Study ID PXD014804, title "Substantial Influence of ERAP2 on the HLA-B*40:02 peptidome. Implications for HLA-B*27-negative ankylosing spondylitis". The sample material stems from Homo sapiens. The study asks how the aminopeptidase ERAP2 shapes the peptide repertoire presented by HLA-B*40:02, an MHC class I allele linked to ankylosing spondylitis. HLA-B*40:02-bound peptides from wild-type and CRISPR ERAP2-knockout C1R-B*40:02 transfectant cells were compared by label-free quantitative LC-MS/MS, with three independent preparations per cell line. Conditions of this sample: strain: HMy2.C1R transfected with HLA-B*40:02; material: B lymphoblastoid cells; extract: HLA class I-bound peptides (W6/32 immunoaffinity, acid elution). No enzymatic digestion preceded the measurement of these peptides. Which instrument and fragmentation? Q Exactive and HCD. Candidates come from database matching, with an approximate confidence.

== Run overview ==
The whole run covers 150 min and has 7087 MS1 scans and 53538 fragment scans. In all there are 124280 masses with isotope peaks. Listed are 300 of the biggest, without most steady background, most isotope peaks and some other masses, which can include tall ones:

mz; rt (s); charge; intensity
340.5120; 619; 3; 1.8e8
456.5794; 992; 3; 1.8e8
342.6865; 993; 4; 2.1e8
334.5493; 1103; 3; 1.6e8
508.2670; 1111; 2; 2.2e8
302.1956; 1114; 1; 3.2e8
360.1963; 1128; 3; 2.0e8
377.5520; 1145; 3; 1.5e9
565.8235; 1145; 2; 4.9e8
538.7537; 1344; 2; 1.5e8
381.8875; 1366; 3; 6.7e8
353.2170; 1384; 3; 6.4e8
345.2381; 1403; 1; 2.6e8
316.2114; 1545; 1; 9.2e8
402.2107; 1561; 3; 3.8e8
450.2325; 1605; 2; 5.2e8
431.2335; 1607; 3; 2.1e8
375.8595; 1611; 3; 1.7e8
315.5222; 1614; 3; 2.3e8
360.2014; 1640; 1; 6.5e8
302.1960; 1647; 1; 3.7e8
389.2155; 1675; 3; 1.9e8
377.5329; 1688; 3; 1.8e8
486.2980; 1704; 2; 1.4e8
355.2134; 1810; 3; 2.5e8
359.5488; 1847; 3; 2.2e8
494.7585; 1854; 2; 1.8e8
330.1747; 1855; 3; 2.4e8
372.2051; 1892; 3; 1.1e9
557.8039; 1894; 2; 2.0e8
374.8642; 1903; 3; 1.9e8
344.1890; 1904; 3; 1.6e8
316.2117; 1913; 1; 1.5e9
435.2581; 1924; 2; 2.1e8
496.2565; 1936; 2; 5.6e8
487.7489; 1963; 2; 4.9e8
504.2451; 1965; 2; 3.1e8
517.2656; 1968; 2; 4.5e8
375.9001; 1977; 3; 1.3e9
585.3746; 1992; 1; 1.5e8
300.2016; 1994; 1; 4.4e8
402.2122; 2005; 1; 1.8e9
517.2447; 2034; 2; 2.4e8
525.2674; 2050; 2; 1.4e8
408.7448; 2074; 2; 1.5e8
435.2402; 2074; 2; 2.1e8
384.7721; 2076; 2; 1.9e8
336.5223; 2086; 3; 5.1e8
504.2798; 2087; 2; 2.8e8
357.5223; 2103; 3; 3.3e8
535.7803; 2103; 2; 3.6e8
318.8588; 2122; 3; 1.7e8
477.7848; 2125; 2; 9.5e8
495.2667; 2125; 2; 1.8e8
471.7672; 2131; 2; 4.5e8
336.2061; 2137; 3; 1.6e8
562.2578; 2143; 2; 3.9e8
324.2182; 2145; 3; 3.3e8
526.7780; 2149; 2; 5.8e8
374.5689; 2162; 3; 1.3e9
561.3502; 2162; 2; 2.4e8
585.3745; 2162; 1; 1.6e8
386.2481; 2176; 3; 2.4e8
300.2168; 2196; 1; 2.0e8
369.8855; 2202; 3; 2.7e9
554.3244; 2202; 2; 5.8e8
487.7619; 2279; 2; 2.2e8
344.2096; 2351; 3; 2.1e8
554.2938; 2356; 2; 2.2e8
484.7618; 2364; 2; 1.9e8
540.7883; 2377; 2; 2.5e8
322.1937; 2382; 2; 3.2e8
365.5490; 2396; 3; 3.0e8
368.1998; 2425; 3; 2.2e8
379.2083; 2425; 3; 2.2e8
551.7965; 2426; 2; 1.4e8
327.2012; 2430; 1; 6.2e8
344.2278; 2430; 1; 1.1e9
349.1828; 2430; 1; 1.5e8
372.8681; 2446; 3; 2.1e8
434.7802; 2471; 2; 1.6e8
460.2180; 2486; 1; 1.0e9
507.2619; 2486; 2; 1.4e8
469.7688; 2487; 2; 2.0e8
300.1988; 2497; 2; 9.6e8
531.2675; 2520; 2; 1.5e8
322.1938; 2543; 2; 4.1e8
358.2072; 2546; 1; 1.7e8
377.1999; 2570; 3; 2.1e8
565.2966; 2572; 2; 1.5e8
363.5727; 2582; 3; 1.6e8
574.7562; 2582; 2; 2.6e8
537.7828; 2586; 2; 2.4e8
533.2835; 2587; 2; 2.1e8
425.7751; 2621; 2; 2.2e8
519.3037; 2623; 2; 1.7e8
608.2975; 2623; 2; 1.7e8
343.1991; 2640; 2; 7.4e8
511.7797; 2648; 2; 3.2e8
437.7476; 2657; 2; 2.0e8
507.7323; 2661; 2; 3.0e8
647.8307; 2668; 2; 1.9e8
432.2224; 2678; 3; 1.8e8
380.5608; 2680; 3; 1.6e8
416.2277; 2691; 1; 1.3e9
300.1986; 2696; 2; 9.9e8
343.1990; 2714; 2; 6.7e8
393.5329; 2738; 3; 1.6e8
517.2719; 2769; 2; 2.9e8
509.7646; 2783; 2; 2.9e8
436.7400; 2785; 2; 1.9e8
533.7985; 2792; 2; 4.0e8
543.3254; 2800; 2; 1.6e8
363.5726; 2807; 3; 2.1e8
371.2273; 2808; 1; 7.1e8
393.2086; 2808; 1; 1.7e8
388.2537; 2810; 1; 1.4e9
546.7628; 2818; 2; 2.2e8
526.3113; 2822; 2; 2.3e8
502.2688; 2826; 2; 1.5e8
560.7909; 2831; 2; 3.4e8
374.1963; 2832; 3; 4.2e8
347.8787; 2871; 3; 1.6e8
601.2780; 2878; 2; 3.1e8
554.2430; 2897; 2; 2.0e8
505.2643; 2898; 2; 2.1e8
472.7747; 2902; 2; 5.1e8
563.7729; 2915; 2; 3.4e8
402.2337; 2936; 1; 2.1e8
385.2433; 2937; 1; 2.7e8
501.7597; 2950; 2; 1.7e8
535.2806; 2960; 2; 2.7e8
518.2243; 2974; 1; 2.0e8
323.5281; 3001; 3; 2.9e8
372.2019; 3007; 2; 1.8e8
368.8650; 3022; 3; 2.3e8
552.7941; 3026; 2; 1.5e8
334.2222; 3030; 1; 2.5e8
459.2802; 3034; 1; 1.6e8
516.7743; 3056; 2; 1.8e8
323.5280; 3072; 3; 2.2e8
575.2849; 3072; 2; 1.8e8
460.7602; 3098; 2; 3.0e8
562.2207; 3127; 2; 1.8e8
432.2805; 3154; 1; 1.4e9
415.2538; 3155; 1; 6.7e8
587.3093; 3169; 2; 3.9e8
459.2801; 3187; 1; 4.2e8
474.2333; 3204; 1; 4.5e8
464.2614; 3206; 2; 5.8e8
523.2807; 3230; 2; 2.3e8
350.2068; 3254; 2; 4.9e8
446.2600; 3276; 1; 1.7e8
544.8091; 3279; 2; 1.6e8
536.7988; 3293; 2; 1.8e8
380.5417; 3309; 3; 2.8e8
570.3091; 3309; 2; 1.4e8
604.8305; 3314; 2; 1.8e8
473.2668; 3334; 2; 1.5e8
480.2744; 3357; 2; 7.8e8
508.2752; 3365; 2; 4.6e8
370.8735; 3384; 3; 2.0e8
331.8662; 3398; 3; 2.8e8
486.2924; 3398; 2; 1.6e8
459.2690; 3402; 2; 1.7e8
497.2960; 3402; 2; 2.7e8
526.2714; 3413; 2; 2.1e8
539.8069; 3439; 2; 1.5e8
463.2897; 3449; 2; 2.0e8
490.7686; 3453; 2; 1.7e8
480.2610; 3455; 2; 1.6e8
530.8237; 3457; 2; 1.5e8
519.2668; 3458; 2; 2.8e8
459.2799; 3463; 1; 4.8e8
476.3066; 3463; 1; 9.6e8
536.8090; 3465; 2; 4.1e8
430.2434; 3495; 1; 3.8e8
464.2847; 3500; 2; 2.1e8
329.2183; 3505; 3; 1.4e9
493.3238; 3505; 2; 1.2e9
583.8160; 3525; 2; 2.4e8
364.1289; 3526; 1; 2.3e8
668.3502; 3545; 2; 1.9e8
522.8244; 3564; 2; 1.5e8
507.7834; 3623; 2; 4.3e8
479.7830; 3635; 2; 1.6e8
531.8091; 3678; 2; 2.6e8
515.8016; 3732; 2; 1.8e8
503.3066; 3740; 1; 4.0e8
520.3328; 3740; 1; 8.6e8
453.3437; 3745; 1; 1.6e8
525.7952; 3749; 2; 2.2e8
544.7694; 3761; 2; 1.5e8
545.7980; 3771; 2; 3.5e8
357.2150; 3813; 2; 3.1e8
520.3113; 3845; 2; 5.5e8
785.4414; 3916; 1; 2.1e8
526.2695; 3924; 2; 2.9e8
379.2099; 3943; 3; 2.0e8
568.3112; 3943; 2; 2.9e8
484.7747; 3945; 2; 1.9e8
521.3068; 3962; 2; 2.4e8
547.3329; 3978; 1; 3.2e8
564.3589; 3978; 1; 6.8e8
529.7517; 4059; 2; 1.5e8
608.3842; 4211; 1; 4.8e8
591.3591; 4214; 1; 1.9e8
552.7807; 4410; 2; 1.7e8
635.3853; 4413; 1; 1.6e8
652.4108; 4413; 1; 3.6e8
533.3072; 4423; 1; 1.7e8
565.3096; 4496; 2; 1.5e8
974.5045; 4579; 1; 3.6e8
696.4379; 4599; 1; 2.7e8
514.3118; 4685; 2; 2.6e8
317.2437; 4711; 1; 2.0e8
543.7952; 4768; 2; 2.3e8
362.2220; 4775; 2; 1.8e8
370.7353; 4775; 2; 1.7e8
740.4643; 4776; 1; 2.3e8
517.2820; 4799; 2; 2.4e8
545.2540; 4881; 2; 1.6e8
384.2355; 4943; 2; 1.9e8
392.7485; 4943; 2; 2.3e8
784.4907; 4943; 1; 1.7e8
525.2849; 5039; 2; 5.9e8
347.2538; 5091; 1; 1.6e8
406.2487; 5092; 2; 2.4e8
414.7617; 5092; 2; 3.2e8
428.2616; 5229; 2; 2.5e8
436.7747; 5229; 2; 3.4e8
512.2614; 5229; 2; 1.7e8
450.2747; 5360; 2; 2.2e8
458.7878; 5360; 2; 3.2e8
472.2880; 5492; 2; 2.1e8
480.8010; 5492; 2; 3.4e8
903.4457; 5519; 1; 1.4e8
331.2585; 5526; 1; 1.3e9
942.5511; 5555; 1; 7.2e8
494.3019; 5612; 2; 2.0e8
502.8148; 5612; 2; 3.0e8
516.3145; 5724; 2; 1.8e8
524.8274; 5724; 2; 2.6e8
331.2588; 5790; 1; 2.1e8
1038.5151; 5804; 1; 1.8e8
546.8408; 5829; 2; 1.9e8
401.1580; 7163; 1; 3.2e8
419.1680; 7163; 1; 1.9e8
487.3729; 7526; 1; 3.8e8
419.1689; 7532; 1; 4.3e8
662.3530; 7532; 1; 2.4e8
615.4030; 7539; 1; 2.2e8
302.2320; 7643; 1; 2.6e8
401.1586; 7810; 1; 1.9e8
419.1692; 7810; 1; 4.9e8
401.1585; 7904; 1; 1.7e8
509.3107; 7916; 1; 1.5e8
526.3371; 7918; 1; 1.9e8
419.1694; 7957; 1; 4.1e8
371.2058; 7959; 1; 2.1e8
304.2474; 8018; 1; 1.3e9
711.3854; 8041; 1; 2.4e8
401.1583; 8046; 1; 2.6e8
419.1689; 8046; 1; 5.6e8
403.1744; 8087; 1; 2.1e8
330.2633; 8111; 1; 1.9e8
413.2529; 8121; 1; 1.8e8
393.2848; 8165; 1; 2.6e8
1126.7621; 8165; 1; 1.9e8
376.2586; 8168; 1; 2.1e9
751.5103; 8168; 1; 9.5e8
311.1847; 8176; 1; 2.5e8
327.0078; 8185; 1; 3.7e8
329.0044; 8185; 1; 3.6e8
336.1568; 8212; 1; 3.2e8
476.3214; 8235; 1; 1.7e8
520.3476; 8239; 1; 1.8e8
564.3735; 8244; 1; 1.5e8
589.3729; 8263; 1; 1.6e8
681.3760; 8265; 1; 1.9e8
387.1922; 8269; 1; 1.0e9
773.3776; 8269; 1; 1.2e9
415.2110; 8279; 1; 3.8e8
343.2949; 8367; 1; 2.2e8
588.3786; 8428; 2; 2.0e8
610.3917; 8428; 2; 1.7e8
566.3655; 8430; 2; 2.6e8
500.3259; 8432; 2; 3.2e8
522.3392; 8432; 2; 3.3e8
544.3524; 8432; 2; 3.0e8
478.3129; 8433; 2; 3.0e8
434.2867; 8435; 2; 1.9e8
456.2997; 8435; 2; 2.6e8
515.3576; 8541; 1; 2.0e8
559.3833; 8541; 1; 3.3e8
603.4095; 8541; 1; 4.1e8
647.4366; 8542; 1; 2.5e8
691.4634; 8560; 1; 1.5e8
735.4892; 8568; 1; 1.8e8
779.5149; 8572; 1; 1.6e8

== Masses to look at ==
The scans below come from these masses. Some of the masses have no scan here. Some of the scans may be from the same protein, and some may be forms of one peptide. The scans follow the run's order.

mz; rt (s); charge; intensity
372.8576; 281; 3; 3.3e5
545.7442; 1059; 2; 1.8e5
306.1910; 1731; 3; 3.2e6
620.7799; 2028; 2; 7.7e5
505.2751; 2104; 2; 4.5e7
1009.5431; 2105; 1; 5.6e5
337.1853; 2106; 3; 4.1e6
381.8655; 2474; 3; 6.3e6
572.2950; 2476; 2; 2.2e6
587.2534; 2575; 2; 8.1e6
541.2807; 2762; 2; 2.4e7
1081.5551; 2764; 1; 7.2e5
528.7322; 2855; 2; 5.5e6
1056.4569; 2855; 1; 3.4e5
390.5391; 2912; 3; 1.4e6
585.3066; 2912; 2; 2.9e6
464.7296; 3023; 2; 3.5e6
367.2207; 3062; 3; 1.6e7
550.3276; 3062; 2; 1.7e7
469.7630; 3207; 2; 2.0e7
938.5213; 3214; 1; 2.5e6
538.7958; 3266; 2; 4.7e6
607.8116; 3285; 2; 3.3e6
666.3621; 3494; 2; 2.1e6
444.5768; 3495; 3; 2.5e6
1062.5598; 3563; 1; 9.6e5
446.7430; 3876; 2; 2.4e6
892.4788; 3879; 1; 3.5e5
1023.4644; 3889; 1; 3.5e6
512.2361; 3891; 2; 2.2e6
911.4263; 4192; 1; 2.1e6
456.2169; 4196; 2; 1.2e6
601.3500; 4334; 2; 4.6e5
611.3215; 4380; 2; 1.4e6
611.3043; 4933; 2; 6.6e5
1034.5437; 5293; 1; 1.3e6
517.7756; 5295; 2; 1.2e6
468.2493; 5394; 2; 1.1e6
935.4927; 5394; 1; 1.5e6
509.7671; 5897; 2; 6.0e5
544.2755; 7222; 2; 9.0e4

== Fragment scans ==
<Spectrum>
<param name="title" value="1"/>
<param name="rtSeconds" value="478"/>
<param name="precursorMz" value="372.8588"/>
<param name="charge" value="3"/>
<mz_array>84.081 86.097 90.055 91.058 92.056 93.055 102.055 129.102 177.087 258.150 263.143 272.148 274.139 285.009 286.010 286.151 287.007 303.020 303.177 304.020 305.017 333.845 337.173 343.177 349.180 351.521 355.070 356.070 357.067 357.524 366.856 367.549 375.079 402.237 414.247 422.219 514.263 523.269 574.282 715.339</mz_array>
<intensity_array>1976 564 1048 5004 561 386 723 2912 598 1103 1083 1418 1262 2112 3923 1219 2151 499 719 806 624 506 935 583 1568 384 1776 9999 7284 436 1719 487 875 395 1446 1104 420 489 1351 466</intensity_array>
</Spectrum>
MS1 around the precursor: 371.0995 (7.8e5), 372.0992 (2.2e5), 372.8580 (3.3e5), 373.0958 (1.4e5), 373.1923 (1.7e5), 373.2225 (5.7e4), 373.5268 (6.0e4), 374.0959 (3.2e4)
Rank 1: REKEGDKPSA
Certainty: 99%
Peak identities:
84.081	immonium K-NH3
366.856	parent-H2O³⁺
414.247	b(3)
272.148	b(4)²⁺
574.282	y(6)
274.139	y(3)
286.151	b(2)
422.219	b(7)²⁺
263.143	b(4)-H2O²⁺
90.055	y(1)
102.055	immonium E
177.087	y(2)
715.339	b(6)
514.263	b(9)²⁺
402.237	y(4)

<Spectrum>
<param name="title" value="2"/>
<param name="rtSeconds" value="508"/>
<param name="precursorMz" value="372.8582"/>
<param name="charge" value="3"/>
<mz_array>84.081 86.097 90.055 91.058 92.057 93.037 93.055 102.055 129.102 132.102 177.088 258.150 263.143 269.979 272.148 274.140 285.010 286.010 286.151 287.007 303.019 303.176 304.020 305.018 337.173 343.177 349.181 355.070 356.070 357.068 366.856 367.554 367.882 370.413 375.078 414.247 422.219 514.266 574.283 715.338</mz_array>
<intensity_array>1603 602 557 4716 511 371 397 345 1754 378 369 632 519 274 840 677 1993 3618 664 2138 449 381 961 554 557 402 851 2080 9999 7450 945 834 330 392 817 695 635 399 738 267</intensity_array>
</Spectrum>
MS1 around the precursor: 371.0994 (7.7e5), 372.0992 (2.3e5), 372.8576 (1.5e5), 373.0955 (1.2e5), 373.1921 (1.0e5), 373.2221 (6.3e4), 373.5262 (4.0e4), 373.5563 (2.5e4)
Same precursor as scan 1 and at about the same time. The peaks in common include that scan's b(4)²⁺, b(6), b(7)²⁺, b(9)²⁺, y(1), y(2), y(3) and y(6).
Rank 1: REKEGDKPSA
Certainty: 90%
Peak identities:
84.081	immonium K-NH3
366.856	parent-H2O³⁺
272.148	b(4)²⁺
574.283	y(6)
414.247	b(3)
274.140	y(3)
286.151	b(2)
422.219	b(7)²⁺
90.055	y(1)
263.143	b(4)-H2O²⁺
514.266	b(9)²⁺
177.088	y(2)
102.055	immonium E
715.338	b(6)

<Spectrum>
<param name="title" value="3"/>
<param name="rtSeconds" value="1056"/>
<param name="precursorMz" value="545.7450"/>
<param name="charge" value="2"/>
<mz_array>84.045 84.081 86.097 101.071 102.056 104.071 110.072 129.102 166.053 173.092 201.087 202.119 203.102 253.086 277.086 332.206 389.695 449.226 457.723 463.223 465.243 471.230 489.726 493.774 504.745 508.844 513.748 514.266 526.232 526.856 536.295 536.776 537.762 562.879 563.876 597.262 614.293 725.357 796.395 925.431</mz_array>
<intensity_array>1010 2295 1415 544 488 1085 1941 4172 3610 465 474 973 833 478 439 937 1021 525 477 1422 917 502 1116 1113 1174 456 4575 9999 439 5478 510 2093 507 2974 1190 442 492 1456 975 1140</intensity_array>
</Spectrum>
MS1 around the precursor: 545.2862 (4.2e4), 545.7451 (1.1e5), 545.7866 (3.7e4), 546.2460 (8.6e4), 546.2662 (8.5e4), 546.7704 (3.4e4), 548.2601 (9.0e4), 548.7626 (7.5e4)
Rank 1: (pyro)-QEREAKAEM(ox)
Certainty: 99%
Peak identities:
513.748	parent-CH4SO²⁺
166.053	y(1)
84.081	immonium K-NH3
725.357	b(6)
463.223	b(8)²⁺
925.431	b(8)
389.695	b(7)-H2O²⁺
84.045	a(1)
796.395	b(7)
101.071	immonium Q
102.056	immonium E
597.262	b(5)
277.086	y(2)-H2O

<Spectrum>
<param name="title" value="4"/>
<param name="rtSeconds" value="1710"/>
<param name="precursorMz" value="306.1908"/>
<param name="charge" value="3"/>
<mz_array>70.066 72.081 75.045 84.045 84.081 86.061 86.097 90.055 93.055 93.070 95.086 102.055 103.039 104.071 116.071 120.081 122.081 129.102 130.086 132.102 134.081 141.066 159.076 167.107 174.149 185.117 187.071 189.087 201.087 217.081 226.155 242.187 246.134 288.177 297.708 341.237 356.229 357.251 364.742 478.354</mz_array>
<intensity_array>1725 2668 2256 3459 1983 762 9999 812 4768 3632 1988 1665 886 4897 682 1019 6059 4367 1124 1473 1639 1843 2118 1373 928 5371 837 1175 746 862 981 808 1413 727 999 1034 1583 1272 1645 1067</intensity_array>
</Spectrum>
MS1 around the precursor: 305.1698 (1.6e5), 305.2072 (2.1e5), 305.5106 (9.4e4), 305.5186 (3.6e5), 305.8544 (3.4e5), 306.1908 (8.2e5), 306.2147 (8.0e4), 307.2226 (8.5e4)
Rank 1: no confident match

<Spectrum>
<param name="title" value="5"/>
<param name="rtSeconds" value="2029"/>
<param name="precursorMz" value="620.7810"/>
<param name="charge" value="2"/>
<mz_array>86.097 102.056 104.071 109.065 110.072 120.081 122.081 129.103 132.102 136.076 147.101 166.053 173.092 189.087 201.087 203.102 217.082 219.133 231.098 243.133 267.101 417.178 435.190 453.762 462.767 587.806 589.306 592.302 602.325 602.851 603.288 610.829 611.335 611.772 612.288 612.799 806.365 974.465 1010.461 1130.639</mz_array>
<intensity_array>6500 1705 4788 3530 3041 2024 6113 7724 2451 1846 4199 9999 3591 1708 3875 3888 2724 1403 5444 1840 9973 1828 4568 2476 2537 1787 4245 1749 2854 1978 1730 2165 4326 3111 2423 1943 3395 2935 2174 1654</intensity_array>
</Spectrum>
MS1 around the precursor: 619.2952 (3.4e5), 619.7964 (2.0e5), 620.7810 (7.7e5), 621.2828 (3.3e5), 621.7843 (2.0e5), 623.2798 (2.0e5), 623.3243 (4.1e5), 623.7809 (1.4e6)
Rank 1: TEFKEGNPATM(ox)
Certainty: 90%
Peak identities:
166.053	y(1)
267.101	y(2)
231.098	b(2)
435.190	y(4)
203.102	a(2)
806.365	b(7)
611.772	parent-H2O²⁺
974.465	b(9)
1010.461	y(9)
120.081	immonium F
417.178	y(4)-H2O
102.056	immonium E

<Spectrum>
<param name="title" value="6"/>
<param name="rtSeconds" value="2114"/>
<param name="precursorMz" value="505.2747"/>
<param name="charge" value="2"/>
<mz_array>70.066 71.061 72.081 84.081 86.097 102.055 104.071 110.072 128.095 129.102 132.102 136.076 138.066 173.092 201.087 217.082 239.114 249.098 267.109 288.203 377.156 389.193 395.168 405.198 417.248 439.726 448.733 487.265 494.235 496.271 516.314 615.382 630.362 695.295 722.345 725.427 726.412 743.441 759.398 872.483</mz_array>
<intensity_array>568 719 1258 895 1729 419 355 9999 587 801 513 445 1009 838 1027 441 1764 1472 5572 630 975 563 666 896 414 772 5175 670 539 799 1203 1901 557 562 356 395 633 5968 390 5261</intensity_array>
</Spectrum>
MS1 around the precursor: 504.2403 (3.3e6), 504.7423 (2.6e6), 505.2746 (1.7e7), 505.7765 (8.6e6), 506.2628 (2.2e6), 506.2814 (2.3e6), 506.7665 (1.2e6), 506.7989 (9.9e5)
Rank 1: HEQVVERL
Certainty: 99%
Peak identities:
110.072	immonium H
743.441	y(6)
267.109	b(2)
872.483	y(7)
615.382	y(5)
239.114	a(2)
86.097	immonium L/I
249.098	b(2)-H2O
72.081	immonium V
516.314	y(4)
377.156	b(3)-H2O
496.271	parent-H2O²⁺
439.726	b(7)²⁺
395.168	b(3)
726.412	y(6)-NH3
288.203	y(2)
494.235	b(4)
132.102	y(1)
102.055	immonium E
417.248	y(3)
725.427	y(6)-H2O
722.345	b(6)

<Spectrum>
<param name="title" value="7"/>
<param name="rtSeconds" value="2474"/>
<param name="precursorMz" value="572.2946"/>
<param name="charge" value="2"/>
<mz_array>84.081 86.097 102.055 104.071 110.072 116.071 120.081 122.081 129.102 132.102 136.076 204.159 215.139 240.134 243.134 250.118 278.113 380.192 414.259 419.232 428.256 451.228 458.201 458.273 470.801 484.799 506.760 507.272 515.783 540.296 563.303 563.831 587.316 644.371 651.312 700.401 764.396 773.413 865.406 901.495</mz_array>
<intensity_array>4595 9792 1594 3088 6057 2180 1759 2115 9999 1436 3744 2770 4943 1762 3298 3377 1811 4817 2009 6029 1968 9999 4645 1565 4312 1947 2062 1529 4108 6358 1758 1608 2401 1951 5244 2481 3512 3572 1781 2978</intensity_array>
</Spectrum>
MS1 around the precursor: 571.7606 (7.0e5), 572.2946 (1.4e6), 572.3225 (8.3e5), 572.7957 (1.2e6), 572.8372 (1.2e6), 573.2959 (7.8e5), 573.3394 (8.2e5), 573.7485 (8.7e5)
Rank 1: LEHLEM(ox)RSL
Certainty: 98%
Peak identities:
451.228	y(7)²⁺
86.097	immonium L/I
540.296	parent-CH4SO²⁺
110.072	immonium H
419.232	y(7)-CH4SO²⁺
651.312	y(5)
215.139	a(2)
380.192	b(3)
764.396	y(6)
243.134	b(2)
700.401	y(6)-CH4SO
587.316	y(5)-CH4SO
102.055	immonium E
458.273	y(4)-CH4SO
132.102	y(1)

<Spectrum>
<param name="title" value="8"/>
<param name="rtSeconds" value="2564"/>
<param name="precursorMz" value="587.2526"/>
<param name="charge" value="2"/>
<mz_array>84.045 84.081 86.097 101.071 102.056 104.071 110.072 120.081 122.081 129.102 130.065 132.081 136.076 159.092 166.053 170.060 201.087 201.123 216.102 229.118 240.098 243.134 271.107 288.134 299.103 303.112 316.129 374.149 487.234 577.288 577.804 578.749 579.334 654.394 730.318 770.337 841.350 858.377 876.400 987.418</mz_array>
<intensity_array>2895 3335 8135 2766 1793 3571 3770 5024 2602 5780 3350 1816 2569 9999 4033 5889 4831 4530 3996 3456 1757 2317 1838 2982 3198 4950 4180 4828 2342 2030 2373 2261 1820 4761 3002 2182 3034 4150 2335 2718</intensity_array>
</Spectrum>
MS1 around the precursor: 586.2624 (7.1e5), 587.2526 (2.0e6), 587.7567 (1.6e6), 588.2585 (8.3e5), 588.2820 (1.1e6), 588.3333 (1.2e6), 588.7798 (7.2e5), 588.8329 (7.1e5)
Rank 1: WEQDQIAHM(ox)
Certainty: 99%
Peak identities:
159.092	immonium W
86.097	immonium L/I
303.112	y(2)
374.149	y(3)
316.129	b(2)
858.377	y(7)
166.053	y(1)
110.072	immonium H
841.350	y(7)-NH3
730.318	y(6)
288.134	a(2)
84.045	immonium E-H2O
101.071	immonium Q
987.418	y(8)
487.234	y(4)
102.056	immonium E

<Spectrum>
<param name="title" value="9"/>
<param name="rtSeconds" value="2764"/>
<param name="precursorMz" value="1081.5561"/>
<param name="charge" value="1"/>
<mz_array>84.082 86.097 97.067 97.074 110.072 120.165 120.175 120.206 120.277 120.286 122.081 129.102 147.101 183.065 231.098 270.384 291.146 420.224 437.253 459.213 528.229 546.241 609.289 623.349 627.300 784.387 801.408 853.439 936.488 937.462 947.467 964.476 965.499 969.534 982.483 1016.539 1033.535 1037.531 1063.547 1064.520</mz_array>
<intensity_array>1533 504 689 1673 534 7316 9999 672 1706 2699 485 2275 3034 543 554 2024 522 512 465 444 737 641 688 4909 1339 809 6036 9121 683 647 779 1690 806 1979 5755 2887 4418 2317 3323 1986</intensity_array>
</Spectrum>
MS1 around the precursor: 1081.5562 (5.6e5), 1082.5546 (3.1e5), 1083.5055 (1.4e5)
Rank 1: VETESVRYV
Certainty: 99%
Peak identities:
853.439	y(7)
801.408	b(7)
982.483	y(8)
623.349	y(5)
1063.547	parent-H2O
1064.520	parent-NH3
964.476	b(8)
627.300	b(6)-H2O
784.387	b(7)-NH3
528.229	b(5)-H2O
546.241	b(5)
231.098	int(ET)
437.253	y(3)
459.213	b(4)

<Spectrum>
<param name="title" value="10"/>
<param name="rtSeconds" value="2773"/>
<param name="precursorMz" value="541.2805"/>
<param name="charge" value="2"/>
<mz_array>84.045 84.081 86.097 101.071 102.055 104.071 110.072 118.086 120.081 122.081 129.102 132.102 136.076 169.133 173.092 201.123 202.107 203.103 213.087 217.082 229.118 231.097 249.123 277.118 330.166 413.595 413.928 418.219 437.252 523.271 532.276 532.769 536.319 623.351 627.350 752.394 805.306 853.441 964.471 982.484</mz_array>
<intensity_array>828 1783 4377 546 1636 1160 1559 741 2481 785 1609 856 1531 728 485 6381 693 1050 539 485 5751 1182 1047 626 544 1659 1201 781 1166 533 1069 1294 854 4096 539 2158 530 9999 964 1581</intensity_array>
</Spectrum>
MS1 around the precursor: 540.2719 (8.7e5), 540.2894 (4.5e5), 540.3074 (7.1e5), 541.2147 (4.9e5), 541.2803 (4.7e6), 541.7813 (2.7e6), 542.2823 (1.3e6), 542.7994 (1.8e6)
Same neutral mass as scan 9, at another charge and at about the same time. Recurring here: scan 9's b(8), y(3), y(5), y(7) and y(8).
Rank 1: VETESVRYV
Certainty: 99%
Peak identities:
853.441	y(7)
201.123	a(2)
229.118	b(2)
623.351	y(5)
752.394	y(6)
102.055	immonium E
982.484	y(8)
136.076	immonium Y
532.769	parent-NH3²⁺
231.097	int(ET)
437.252	y(3)
532.276	parent-H2O²⁺
203.103	int(ET-CO)
964.471	b(8)
536.319	y(4)
84.045	immonium E-H2O
418.219	y(7)-H2O²⁺
118.086	y(1)
330.166	b(3)
213.087	int(ET-H2O)
217.082	int(ES)

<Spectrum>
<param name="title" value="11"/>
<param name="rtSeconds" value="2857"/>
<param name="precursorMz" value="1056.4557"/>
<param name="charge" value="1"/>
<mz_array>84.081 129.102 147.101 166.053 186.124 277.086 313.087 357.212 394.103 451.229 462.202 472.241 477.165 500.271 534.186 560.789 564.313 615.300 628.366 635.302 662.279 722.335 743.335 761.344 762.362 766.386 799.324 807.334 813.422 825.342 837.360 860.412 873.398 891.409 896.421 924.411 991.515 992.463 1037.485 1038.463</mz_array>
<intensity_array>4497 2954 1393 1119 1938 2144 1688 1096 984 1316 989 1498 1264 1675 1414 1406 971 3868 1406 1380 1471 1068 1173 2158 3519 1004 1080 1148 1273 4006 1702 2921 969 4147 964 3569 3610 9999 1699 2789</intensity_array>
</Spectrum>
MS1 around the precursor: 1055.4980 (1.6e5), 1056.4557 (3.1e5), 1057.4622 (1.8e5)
Rank 1: KELEDFEM(ox)
Certainty: 99%
Peak identities:
992.463	parent-CH4SO
84.081	immonium K-NH3
891.409	b(7)
615.300	b(5)
762.362	b(6)
277.086	y(2)-H2O
500.271	b(4)
166.053	y(1)
799.324	y(6)
873.398	b(7)-H2O
Probably mixed in: AEM(ox)EGKYVI/1 at m/z 1055.51, with b(4) 477.165, b(5) 534.186, b(6) 662.279, b(7) 825.342, b(8) 924.411

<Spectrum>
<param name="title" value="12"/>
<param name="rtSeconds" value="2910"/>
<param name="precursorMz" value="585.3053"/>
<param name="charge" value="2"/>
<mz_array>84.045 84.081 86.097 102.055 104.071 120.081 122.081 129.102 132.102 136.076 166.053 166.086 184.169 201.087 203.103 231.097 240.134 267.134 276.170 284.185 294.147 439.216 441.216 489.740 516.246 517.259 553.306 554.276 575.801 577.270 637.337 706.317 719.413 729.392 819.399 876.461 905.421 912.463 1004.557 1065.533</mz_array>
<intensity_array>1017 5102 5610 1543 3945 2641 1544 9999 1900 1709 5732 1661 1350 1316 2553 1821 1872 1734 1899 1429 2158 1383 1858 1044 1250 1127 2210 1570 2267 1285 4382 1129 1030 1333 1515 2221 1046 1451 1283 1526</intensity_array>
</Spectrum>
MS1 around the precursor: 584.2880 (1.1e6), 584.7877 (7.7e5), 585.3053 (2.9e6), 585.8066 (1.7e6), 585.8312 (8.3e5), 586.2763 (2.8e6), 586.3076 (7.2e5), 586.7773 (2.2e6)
Rank 1: KEFQPVFKM(ox)
Certainty: 99%
Peak identities:
166.053	y(1)
84.081	immonium K-NH3
637.337	y(5)
120.081	immonium F
876.461	b(7)
553.306	parent-CH4SO²⁺
294.147	y(2)
240.134	b(2)-H2O
441.216	y(3)
102.055	immonium E
912.463	y(7)
729.392	b(6)
1004.557	b(8)
516.246	b(4)-NH3
84.045	immonium E-H2O

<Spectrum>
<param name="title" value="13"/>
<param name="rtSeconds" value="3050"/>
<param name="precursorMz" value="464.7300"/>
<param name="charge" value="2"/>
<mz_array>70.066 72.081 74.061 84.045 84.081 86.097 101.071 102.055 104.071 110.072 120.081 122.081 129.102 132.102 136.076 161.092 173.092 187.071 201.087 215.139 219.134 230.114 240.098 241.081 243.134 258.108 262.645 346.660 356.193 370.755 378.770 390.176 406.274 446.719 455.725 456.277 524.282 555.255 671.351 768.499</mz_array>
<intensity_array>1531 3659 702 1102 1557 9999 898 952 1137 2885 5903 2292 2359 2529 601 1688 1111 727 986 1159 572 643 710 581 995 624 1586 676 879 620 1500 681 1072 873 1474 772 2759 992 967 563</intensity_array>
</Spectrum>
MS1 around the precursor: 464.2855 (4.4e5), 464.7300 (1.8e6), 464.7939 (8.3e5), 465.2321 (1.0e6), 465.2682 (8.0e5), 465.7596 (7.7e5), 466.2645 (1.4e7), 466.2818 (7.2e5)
Rank 1: QEFPAHSL
Certainty: 99%
Peak identities:
86.097	immonium L/I
120.081	immonium F
110.072	immonium H
524.282	y(5)
132.102	y(1)
262.645	y(5)²⁺
70.066	immonium P
455.725	parent-H2O²⁺
84.045	immonium E-H2O
555.255	b(5)-H2O
671.351	y(6)
102.055	immonium E
101.071	a(1)
356.193	y(3)
240.098	b(2)-H2O
390.176	b(7)-H2O²⁺
346.660	b(6)-H2O²⁺
230.114	a(2)
258.108	b(2)
241.081	b(2)-NH3
219.134	y(2)

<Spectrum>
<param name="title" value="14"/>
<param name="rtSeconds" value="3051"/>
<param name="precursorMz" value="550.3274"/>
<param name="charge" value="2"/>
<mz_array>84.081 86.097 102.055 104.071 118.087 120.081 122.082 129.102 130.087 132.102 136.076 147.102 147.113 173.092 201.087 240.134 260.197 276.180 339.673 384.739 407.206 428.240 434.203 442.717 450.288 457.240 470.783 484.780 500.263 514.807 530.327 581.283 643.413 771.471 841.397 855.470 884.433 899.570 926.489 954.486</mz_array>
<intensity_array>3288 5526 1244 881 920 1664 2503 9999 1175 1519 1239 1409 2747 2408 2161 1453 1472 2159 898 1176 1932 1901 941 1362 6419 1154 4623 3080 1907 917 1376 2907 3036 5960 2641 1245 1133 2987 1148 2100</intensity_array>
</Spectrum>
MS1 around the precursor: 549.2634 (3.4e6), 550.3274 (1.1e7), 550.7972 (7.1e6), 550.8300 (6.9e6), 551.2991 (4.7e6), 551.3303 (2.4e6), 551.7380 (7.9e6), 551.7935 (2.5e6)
Rank 1: AEKQLREIL
Certainty: 98%
Peak identities:
450.288	y(7)²⁺
771.471	y(6)
86.097	immonium L/I
84.081	immonium K-NH3
484.780	b(8)²⁺
643.413	y(5)
899.570	y(7)
173.092	a(2)
201.087	b(2)
428.240	b(7)²⁺
132.102	y(1)
530.327	y(4)
855.470	b(7)
102.055	immonium E
457.240	b(4)
514.807	y(8)²⁺

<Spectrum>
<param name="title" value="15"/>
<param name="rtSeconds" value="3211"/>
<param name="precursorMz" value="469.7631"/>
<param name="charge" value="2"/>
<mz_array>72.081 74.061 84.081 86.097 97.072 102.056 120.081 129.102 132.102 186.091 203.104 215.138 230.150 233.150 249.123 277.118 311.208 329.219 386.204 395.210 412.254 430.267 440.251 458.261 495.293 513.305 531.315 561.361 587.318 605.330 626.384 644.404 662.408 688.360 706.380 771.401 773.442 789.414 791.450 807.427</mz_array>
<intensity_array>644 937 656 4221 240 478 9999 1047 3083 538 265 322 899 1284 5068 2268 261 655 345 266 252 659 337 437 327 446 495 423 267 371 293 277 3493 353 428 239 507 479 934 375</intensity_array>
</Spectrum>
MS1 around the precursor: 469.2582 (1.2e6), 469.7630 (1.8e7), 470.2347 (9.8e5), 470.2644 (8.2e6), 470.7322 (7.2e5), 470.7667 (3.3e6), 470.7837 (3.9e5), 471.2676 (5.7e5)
Rank 1: FETKVTTL
Certainty: 99%
Peak identities:
120.081	immonium F
249.123	a(2)
86.097	immonium L/I
662.408	y(6)
132.102	y(1)
277.118	b(2)
233.150	y(2)
74.061	immonium T
791.450	y(7)
230.150	int(TK)
430.267	int(TKVT)
84.081	immonium K-NH3
329.219	int(TKV)
72.081	immonium V
773.442	y(7)-H2O
789.414	b(7)-H2O
102.056	immonium E
458.261	int(ETKV)
706.380	b(6)
561.361	y(5)
807.427	b(7)
605.330	b(5)
688.360	b(6)-H2O
215.138	y(2)-H2O
644.404	y(6)-H2O
587.318	b(5)-H2O
395.210	b(7)-H2O²⁺
203.104	int(TT)
311.208	int(TKV-H2O)

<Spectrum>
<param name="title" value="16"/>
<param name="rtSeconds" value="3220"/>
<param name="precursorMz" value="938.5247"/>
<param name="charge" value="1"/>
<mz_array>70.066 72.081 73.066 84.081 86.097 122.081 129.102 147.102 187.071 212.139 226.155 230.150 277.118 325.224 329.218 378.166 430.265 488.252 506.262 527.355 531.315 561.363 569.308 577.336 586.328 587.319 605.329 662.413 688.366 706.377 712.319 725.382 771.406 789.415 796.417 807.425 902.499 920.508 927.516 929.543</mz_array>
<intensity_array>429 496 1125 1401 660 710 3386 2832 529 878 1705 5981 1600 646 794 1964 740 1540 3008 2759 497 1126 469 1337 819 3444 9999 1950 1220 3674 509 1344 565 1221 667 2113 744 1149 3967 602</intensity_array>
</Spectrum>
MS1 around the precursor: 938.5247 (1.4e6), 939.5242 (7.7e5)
Same neutral mass as scan 15, in a different charge state and at about the same time. The peaks in common include scan 15's b(2), b(5), b(6), b(7), y(5) and y(6).
Rank 1: FETKVTTL
Certainty: 90%
Peak identities:
605.329	b(5)
230.150	int(TK)
706.377	b(6)
587.319	b(5)-H2O
506.262	b(4)
807.425	b(7)
378.166	b(3)
662.413	y(6)
277.118	b(2)
488.252	b(4)-H2O
84.081	immonium K-NH3
577.336	a(5)
789.415	b(7)-H2O
688.366	b(6)-H2O
920.508	parent-H2O
561.363	y(5)
212.139	int(TK-H2O)
329.218	int(TKV)
430.265	int(TKVT)
86.097	immonium L/I
72.081	immonium V

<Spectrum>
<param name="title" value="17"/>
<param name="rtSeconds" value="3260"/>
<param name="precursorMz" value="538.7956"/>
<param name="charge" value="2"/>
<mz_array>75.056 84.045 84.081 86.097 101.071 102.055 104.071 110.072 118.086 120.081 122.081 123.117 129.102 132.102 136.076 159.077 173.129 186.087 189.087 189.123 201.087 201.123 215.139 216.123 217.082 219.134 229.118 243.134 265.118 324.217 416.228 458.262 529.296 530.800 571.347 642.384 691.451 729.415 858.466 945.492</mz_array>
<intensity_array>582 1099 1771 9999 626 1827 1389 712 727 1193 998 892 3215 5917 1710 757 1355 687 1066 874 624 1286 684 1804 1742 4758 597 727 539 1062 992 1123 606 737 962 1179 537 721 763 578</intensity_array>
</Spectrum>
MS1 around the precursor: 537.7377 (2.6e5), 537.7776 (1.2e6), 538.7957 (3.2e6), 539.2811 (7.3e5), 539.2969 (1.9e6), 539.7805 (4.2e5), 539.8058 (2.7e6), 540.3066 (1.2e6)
Rank 1: SEKILASESI
Certainty: 99%
Peak identities:
86.097	immonium L/I
132.102	y(1)
219.134	y(2)
102.055	immonium E
84.081	immonium K-NH3
217.082	b(2)
201.123	y(2)-H2O
642.384	b(6)
458.262	b(4)
84.045	immonium E-H2O
189.087	a(2)
571.347	b(5)
858.466	b(8)
159.077	int(AS)
729.415	b(7)
945.492	b(9)

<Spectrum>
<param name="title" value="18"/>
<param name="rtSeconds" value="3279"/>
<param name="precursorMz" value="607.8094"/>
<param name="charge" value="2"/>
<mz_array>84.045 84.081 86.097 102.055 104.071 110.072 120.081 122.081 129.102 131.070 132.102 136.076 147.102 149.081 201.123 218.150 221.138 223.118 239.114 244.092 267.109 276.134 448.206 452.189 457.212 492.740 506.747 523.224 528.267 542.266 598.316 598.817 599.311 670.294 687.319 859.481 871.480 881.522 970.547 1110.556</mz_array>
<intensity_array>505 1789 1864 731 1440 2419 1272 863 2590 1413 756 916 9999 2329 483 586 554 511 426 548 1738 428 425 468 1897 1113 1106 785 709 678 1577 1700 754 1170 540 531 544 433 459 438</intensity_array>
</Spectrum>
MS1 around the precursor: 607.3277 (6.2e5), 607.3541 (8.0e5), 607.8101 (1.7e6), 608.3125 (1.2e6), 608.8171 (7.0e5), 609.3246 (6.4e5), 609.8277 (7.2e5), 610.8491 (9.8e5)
Rank 1: HENAAFKDVAL
Certainty: 99%
Peak identities:
110.072	immonium H
457.212	b(8)²⁺
86.097	immonium L/I
84.081	immonium K-NH3
267.109	b(2)
120.081	immonium F
670.294	b(6)
506.747	b(9)²⁺
523.224	b(5)
132.102	y(1)
102.055	immonium E
542.266	b(10)²⁺
84.045	immonium E-H2O
452.189	b(4)
239.114	a(2)
448.206	b(8)-H2O²⁺

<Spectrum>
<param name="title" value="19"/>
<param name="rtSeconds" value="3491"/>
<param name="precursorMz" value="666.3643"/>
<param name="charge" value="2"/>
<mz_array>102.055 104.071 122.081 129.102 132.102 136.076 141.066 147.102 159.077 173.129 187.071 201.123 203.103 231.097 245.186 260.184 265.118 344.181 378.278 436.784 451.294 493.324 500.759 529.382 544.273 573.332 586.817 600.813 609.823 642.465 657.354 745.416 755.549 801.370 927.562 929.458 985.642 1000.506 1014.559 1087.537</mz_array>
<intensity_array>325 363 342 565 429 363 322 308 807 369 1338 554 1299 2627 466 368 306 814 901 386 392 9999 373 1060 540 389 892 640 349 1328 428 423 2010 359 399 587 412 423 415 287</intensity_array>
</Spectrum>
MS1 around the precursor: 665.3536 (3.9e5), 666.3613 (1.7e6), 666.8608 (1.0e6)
Rank 1: GEEDTRLKASLL
Certainty: 99%
Peak identities:
187.071	b(2)
159.077	a(2)
600.813	b(11)²⁺
544.273	b(10)²⁺
245.186	y(2)
132.102	y(1)
657.354	parent-H2O²⁺
1000.506	b(9)
451.294	y(8)²⁺
573.332	y(10)²⁺
500.759	b(9)²⁺
801.370	b(7)
102.055	immonium E
1087.537	b(10)

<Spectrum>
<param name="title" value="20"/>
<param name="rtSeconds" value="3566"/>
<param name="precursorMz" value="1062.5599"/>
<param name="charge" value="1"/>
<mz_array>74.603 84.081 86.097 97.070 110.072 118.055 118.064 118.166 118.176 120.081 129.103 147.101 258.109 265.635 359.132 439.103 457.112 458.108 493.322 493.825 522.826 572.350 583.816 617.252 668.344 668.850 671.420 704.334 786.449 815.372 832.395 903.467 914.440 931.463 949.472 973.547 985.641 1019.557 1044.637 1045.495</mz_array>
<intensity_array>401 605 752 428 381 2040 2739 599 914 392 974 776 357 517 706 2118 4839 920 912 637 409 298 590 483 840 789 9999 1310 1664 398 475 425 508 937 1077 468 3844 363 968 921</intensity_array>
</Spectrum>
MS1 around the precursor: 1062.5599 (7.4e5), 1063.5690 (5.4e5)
Rank 1: FEDVGRQVL
Certainty: 99%
Peak identities:
671.420	y(6)
786.449	y(7)
704.334	b(6)
931.463	b(8)
86.097	immonium L/I
914.440	b(8)-NH3
832.395	b(7)
903.467	a(8)
815.372	b(7)-NH3
120.081	immonium F
572.350	y(5)

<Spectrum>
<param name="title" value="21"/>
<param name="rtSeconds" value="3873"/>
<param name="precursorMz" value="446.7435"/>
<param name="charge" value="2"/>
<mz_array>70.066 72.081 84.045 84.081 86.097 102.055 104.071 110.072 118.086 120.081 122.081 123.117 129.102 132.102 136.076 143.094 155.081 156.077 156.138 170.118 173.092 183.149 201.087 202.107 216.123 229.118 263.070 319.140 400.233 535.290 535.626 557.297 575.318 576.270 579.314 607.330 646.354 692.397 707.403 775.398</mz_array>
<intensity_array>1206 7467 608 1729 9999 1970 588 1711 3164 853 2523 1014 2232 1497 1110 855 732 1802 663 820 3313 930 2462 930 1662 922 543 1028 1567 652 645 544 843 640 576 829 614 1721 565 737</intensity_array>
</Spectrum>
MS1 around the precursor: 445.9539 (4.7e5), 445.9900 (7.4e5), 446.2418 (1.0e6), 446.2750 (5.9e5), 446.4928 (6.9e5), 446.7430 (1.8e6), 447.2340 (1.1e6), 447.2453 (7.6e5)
Rank 1: AELKGFEV
Certainty: 99%
Peak identities:
86.097	immonium L/I
72.081	immonium V
173.092	a(2)
118.086	y(1)
201.087	b(2)
102.055	immonium E
84.081	immonium K-NH3
692.397	y(6)
229.118	y(2)-H2O
120.081	immonium F
775.398	b(7)
646.354	b(6)
84.045	immonium E-H2O
579.314	y(5)

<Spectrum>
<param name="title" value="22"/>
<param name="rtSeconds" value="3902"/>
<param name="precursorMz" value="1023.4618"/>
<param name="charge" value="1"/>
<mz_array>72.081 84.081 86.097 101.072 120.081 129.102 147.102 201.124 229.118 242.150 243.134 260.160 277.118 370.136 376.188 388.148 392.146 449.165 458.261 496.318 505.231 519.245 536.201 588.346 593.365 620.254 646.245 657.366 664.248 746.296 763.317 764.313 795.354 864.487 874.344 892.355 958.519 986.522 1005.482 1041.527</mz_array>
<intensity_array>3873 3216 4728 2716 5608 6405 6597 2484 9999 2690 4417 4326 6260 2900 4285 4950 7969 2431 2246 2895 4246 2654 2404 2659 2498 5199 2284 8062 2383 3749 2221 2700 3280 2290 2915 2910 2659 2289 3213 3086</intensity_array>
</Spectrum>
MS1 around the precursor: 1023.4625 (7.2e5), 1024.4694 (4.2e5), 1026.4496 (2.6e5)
Rank 1: VEFEDGSQL
Certainty: 95%
Other contenders: VEFEDGSQI (5%)
The sequence fits with Ile and with Leu.
Peak identities for the first candidate:
229.118	b(2)
392.146	int(FED)
277.118	int(EF)
120.081	immonium F
620.254	b(5)
388.148	int(DGSQ)
86.097	immonium L/I
260.160	y(2)
376.188	b(3)
505.231	b(4)
72.081	immonium V
746.296	b(7)-H2O
795.354	y(7)
101.072	immonium Q
764.313	b(7)
242.150	y(2)-H2O
519.245	y(5)
201.124	a(2)
449.165	int(FEDG)

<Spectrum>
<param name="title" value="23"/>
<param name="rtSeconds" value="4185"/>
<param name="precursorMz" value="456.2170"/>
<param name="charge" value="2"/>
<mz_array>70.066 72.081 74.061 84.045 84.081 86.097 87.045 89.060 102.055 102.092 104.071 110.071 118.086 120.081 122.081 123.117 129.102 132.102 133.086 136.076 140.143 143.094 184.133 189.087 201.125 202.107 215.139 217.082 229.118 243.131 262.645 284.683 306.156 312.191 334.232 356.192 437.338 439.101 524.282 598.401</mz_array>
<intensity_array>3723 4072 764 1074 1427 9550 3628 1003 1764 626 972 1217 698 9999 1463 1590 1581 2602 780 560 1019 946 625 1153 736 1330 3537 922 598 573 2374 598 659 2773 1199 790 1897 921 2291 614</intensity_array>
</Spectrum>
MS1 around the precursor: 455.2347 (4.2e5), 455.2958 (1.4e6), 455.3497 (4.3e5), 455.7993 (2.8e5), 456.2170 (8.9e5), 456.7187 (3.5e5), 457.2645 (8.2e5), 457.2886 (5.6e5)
Compared with scan 13, the neutral mass is about 17.03 Da lighter. The peaks in common include scan 13's y(1), y(3), y(5) and y(5)²⁺.
Rank 1: (pyro)-QEFPAHSL
Certainty: 85%
Peak identities:
120.081	immonium F
86.097	immonium L/I
70.066	immonium P
132.102	y(1)
262.645	y(5)²⁺
524.282	y(5)
102.055	immonium E
110.071	immonium H
84.045	a(1)
356.192	y(3)
201.125	y(2)-H2O
306.156	int(PAH)

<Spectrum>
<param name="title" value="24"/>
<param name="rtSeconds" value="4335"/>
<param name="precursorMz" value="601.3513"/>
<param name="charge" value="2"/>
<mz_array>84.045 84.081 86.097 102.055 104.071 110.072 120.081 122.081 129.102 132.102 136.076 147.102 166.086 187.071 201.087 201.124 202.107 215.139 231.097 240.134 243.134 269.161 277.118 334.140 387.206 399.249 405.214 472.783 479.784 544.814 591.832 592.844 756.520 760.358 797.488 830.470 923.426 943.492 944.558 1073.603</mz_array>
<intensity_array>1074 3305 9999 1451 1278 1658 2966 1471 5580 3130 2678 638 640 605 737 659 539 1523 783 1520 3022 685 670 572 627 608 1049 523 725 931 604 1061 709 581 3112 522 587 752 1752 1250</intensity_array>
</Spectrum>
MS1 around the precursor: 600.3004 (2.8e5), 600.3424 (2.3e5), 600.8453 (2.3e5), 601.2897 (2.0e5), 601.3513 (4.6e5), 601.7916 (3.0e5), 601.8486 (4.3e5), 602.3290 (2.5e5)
Rank 1: KEFPELVARI
Certainty: 90%
Peak identities:
86.097	immonium L/I
84.081	immonium K-NH3
132.102	y(1)
797.488	y(7)
243.134	int(EL)
120.081	immonium F
944.558	y(8)
215.139	int(EL-CO)
240.134	b(2)-H2O
102.055	immonium E
1073.603	y(9)
84.045	immonium E-H2O
592.844	parent-NH3²⁺
405.214	b(3)
277.118	int(EF)
387.206	b(3)-H2O
399.249	y(7)²⁺
472.783	y(8)²⁺

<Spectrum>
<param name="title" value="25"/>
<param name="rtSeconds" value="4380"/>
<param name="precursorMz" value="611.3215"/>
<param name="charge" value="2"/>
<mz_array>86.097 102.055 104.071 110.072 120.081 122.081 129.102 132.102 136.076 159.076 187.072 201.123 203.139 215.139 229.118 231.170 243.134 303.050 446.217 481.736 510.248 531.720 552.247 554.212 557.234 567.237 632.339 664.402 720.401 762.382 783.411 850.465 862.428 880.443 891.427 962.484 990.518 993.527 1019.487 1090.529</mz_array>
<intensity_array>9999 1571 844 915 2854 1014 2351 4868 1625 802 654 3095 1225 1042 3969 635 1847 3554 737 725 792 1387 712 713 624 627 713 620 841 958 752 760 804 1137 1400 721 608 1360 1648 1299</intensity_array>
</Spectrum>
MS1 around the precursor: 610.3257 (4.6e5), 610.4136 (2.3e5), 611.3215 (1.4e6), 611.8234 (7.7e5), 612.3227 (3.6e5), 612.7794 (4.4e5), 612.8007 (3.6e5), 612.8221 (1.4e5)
Rank 1: VEINEKFTEL
Certainty: 90%
Peak identities:
86.097	immonium L/I
132.102	y(1)
229.118	b(2)
201.123	a(2)
120.081	immonium F
243.134	y(2)-H2O
102.055	immonium E
993.527	y(8)
880.443	y(7)
862.428	y(7)-H2O

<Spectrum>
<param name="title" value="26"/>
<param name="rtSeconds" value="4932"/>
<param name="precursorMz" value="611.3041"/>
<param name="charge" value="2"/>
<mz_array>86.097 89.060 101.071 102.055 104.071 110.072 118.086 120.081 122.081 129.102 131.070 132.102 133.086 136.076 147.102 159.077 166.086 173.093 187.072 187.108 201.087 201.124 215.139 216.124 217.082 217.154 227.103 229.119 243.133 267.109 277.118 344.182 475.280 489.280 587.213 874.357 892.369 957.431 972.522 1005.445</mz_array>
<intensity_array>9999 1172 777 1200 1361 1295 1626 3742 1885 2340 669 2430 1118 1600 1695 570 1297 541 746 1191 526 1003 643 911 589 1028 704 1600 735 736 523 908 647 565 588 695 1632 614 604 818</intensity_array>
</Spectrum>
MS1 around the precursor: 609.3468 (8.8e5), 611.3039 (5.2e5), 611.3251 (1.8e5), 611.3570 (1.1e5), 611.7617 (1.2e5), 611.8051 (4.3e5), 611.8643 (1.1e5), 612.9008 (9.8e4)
Rank 1: VEFEDGSQLVV
Certainty: 90%
Peak identities:
86.097	immonium L/I
120.081	immonium F
892.369	b(8)
118.086	y(1)
229.119	b(2)
102.055	immonium E
217.154	y(2)
201.124	a(2)
1005.445	b(9)
101.071	immonium Q
874.357	b(8)-H2O
277.118	int(EF)

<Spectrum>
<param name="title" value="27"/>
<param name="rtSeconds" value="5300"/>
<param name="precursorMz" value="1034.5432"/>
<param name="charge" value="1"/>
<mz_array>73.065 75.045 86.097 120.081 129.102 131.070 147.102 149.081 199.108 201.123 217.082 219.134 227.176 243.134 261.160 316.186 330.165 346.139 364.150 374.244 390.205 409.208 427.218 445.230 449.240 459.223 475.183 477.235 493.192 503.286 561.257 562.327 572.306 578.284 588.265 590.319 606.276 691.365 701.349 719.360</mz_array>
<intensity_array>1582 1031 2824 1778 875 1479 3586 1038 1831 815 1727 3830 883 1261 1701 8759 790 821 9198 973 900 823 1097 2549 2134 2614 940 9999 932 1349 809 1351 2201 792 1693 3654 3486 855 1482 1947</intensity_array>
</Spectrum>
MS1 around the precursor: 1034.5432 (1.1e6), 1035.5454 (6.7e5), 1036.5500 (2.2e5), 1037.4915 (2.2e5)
Rank 1: SEFLIEPTV
Certainty: 99%
Peak identities:
477.235	b(4)
364.150	b(3)
316.186	y(3)
219.134	y(2)
590.319	b(5)
86.097	immonium L/I
459.223	b(4)-H2O
445.230	y(4)
572.306	b(5)-H2O
449.240	a(4)
719.360	b(6)
199.108	int(PT)
120.081	immonium F
217.082	b(2)
261.160	int(FL)
701.349	b(6)-H2O
562.327	a(5)
503.286	int(EFLI)
243.134	int(IE)
427.218	y(4)-H2O
374.244	int(FLI)
390.205	int(EFL)
227.176	int(LI)
691.365	a(6)
201.123	y(2)-H2O

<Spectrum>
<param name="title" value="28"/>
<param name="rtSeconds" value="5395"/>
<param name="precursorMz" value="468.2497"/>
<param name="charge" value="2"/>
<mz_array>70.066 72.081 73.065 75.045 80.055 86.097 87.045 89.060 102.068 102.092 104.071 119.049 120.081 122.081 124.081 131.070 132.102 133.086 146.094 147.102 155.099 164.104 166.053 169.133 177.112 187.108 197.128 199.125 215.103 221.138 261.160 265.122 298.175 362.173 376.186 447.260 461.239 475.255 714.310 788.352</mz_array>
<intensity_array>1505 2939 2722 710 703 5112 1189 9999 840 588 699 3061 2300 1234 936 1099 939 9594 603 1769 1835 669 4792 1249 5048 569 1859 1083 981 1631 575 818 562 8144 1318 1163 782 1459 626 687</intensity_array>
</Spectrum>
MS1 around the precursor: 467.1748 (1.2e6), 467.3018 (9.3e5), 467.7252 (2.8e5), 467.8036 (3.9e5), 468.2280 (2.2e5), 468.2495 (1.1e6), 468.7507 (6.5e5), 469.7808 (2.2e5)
Rank 1: VDFLVPVM(ox)
Certainty: 98%
Peak identities:
362.173	b(3)
86.097	immonium L/I
166.053	y(1)
72.081	immonium V
120.081	immonium F
70.066	immonium P
475.255	b(4)
376.186	int(DFL)
447.260	a(4)
215.103	b(2)
265.122	y(2)
461.239	y(4)
187.108	a(2)
298.175	y(3)-CH4SO

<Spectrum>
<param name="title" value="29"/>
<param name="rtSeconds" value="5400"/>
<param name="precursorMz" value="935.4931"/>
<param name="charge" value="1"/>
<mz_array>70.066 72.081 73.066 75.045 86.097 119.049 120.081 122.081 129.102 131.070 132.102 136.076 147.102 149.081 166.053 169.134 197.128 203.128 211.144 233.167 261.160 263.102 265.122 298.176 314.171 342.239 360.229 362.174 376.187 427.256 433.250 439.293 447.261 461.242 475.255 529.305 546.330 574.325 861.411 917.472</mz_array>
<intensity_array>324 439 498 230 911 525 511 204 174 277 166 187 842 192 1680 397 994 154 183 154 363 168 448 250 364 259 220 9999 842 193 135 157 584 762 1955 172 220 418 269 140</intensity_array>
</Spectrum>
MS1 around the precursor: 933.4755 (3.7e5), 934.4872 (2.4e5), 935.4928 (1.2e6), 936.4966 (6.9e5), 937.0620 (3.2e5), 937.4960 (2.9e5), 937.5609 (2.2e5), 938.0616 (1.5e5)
Same neutral mass as scan 28, in a different charge state and at about the same time. Recurring here: scan 28's b(3), b(4), y(1), y(2) and y(4).
Rank 1: VDFLVPVM(ox)
Certainty: 99%
Peak identities:
362.174	b(3)
475.255	b(4)
166.053	y(1)
197.128	int(VP)
86.097	immonium L/I
376.187	int(DFL)
461.242	y(4)
447.261	a(4)
120.081	immonium F
265.122	y(2)
72.081	immonium V
574.325	b(5)
169.134	int(VP-CO)
261.160	int(FL)
70.066	immonium P
298.176	y(3)-CH4SO
546.330	a(5)
360.229	int(FLV)
263.102	int(DF)
233.167	int(FL-CO)

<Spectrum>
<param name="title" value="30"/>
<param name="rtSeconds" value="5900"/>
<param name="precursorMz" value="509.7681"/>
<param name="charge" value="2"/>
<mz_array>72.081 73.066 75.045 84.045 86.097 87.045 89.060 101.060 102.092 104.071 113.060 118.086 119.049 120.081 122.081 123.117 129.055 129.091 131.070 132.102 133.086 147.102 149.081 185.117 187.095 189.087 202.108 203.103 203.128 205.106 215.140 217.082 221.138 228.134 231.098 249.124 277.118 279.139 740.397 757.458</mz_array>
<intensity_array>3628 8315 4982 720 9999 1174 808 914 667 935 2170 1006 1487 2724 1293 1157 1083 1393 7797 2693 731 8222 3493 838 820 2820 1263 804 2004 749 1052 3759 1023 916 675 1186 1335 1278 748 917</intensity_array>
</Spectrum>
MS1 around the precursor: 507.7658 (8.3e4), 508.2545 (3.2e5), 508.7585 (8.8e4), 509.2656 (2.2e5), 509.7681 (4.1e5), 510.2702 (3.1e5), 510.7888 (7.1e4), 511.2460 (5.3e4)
Rank 1: FELGPPVM(ox)L
Certainty: 90%
Peak identities:
86.097	immonium L/I
72.081	immonium V
120.081	immonium F
132.102	y(1)
277.118	b(2)
279.139	y(2)
249.124	a(2)
215.140	y(2)-CH4SO
740.397	b(7)
84.045	immonium E-H2O

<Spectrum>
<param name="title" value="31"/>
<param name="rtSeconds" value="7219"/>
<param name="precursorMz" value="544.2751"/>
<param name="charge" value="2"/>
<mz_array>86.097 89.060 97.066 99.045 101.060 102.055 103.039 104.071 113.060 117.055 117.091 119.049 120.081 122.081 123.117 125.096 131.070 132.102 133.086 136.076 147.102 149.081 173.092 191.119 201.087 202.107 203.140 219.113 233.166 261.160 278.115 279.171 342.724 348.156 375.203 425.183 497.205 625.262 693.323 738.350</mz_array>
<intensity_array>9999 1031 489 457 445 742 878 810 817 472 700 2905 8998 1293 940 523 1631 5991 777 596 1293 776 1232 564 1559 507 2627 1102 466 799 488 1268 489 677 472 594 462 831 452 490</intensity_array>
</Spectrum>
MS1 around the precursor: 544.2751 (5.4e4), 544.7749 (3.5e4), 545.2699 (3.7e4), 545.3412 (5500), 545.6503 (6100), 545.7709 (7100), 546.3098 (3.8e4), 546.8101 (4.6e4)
Rank 1: AEYNFLFAL
Certainty: 99%
Peak identities:
86.097	immonium L/I
120.081	immonium F
132.102	y(1)
203.140	y(2)
201.087	b(2)
173.092	a(2)
219.113	int(FA)
625.262	b(5)
261.160	int(FL)
102.055	immonium E
136.076	immonium Y
425.183	int(YNF)
191.119	int(FA-CO)
738.350	b(6)
278.115	int(YN)
375.203	int(NFL)
233.166	int(FL-CO)

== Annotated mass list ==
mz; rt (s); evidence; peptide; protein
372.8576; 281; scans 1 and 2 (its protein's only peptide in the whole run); REKEGDKPSA; OAZ1 (rests on one peptide)
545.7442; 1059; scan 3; (pyro)-QEREAKAEM(ox); ARCN1
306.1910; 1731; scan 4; unknown; -
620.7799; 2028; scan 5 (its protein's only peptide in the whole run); TEFKEGNPATM(ox); KAT6B (rests on one peptide)
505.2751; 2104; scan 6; HEQVVERL; SPC24
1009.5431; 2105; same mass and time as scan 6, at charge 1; HEQVVERL; SPC24
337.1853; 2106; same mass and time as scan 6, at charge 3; HEQVVERL; SPC24
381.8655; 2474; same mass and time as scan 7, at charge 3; LEHLEM(ox)RSL; POLE
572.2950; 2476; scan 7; LEHLEM(ox)RSL; POLE
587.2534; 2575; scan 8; WEQDQIAHM(ox); ABCF2
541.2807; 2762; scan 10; VETESVRYV; ARCN1
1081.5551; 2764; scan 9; VETESVRYV; ARCN1
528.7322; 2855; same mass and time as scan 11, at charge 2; KELEDFEM(ox); ABCF2
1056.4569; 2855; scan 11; KELEDFEM(ox); ABCF2
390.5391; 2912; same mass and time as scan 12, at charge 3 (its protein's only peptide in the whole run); KEFQPVFKM(ox); HEATR3 (rests on one peptide)
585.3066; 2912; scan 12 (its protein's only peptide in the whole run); KEFQPVFKM(ox); HEATR3 (rests on one peptide)
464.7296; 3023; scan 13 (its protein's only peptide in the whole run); QEFPAHSL; ZBTB32 (rests on one peptide)
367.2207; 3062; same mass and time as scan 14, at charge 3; AEKQLREIL; SPC24
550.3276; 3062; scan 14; AEKQLREIL; SPC24
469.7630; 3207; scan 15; FETKVTTL; PMPCA
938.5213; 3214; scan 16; FETKVTTL; PMPCA
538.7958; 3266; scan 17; SEKILASESI; ECD
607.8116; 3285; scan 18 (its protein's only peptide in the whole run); HENAAFKDVAL; TOR1AIP1 (or a close relative) (rests on one peptide)
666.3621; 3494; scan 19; GEEDTRLKASLL; SPC24
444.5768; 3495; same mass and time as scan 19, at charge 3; GEEDTRLKASLL; SPC24
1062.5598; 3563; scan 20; FEDVGRQVL; PMPCA
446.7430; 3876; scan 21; AELKGFEV; POLE
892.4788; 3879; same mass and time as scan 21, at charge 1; AELKGFEV; POLE
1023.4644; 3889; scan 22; VEFEDGSQL; KDM4A (or a close relative)
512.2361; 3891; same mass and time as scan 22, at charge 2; VEFEDGSQL; KDM4A (or a close relative)
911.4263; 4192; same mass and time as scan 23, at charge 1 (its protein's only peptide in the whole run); (pyro)-QEFPAHSL; ZBTB32 (rests on one peptide)
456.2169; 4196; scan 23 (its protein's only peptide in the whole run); (pyro)-QEFPAHSL; ZBTB32 (rests on one peptide)
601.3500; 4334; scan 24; KEFPELVARI; ECD
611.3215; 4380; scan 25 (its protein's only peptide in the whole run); VEINEKFTEL; CYLD (rests on one peptide)
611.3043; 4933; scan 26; VEFEDGSQLVV; KDM4A
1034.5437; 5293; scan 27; SEFLIEPTV; ZNF292
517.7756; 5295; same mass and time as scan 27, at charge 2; SEFLIEPTV; ZNF292
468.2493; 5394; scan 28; VDFLVPVM(ox); CIZ1
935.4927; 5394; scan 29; VDFLVPVM(ox); CIZ1
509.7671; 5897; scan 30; FELGPPVM(ox)L; IFRD1
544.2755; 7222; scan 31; AEYNFLFAL; NUP188

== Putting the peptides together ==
- Scans 3, 9 and 10: 2 peptides of Coatomer subunit delta (ARCN1, P48444). These scans cover residues 49-57 and 151-159 of its 511 residues.
- Scans 6, 14 and 19: 3 peptides of Kinetochore protein Spc24 (SPC24, Q8NBT2). These scans cover residues 34-41, 48-56 and 91-102 of its 197 residues.
- Scans 7 and 21: 2 peptides of DNA polymerase epsilon catalytic subunit A (POLE, Q07864). These scans cover residues 966-973 and 1465-1473 of its 2286 residues.
- Scans 8 and 11: 2 peptides of ATP-binding cassette sub-family F member 2 (ABCF2, Q9UG63). These scans cover residues 58-65 and 330-338 of its 623 residues.
- Scans 15, 16 and 20: 2 peptides of Mitochondrial-processing peptidase subunit alpha (PMPCA, Q10713). These scans cover residues 65-72 and 446-454 of its 525 residues.
- Scans 17 and 24: 2 peptides of Protein ecdysoneless homolog (ECD, O95905). These scans cover residues 100-109 and 178-187 of its 644 residues.
- Scans 22 and 26: 2 peptides of Lysine-specific demethylase 4A (KDM4A, O75164). These scans cover residues 988-998 of its 1064 residues. 1 of the peptides could also come from a close relative.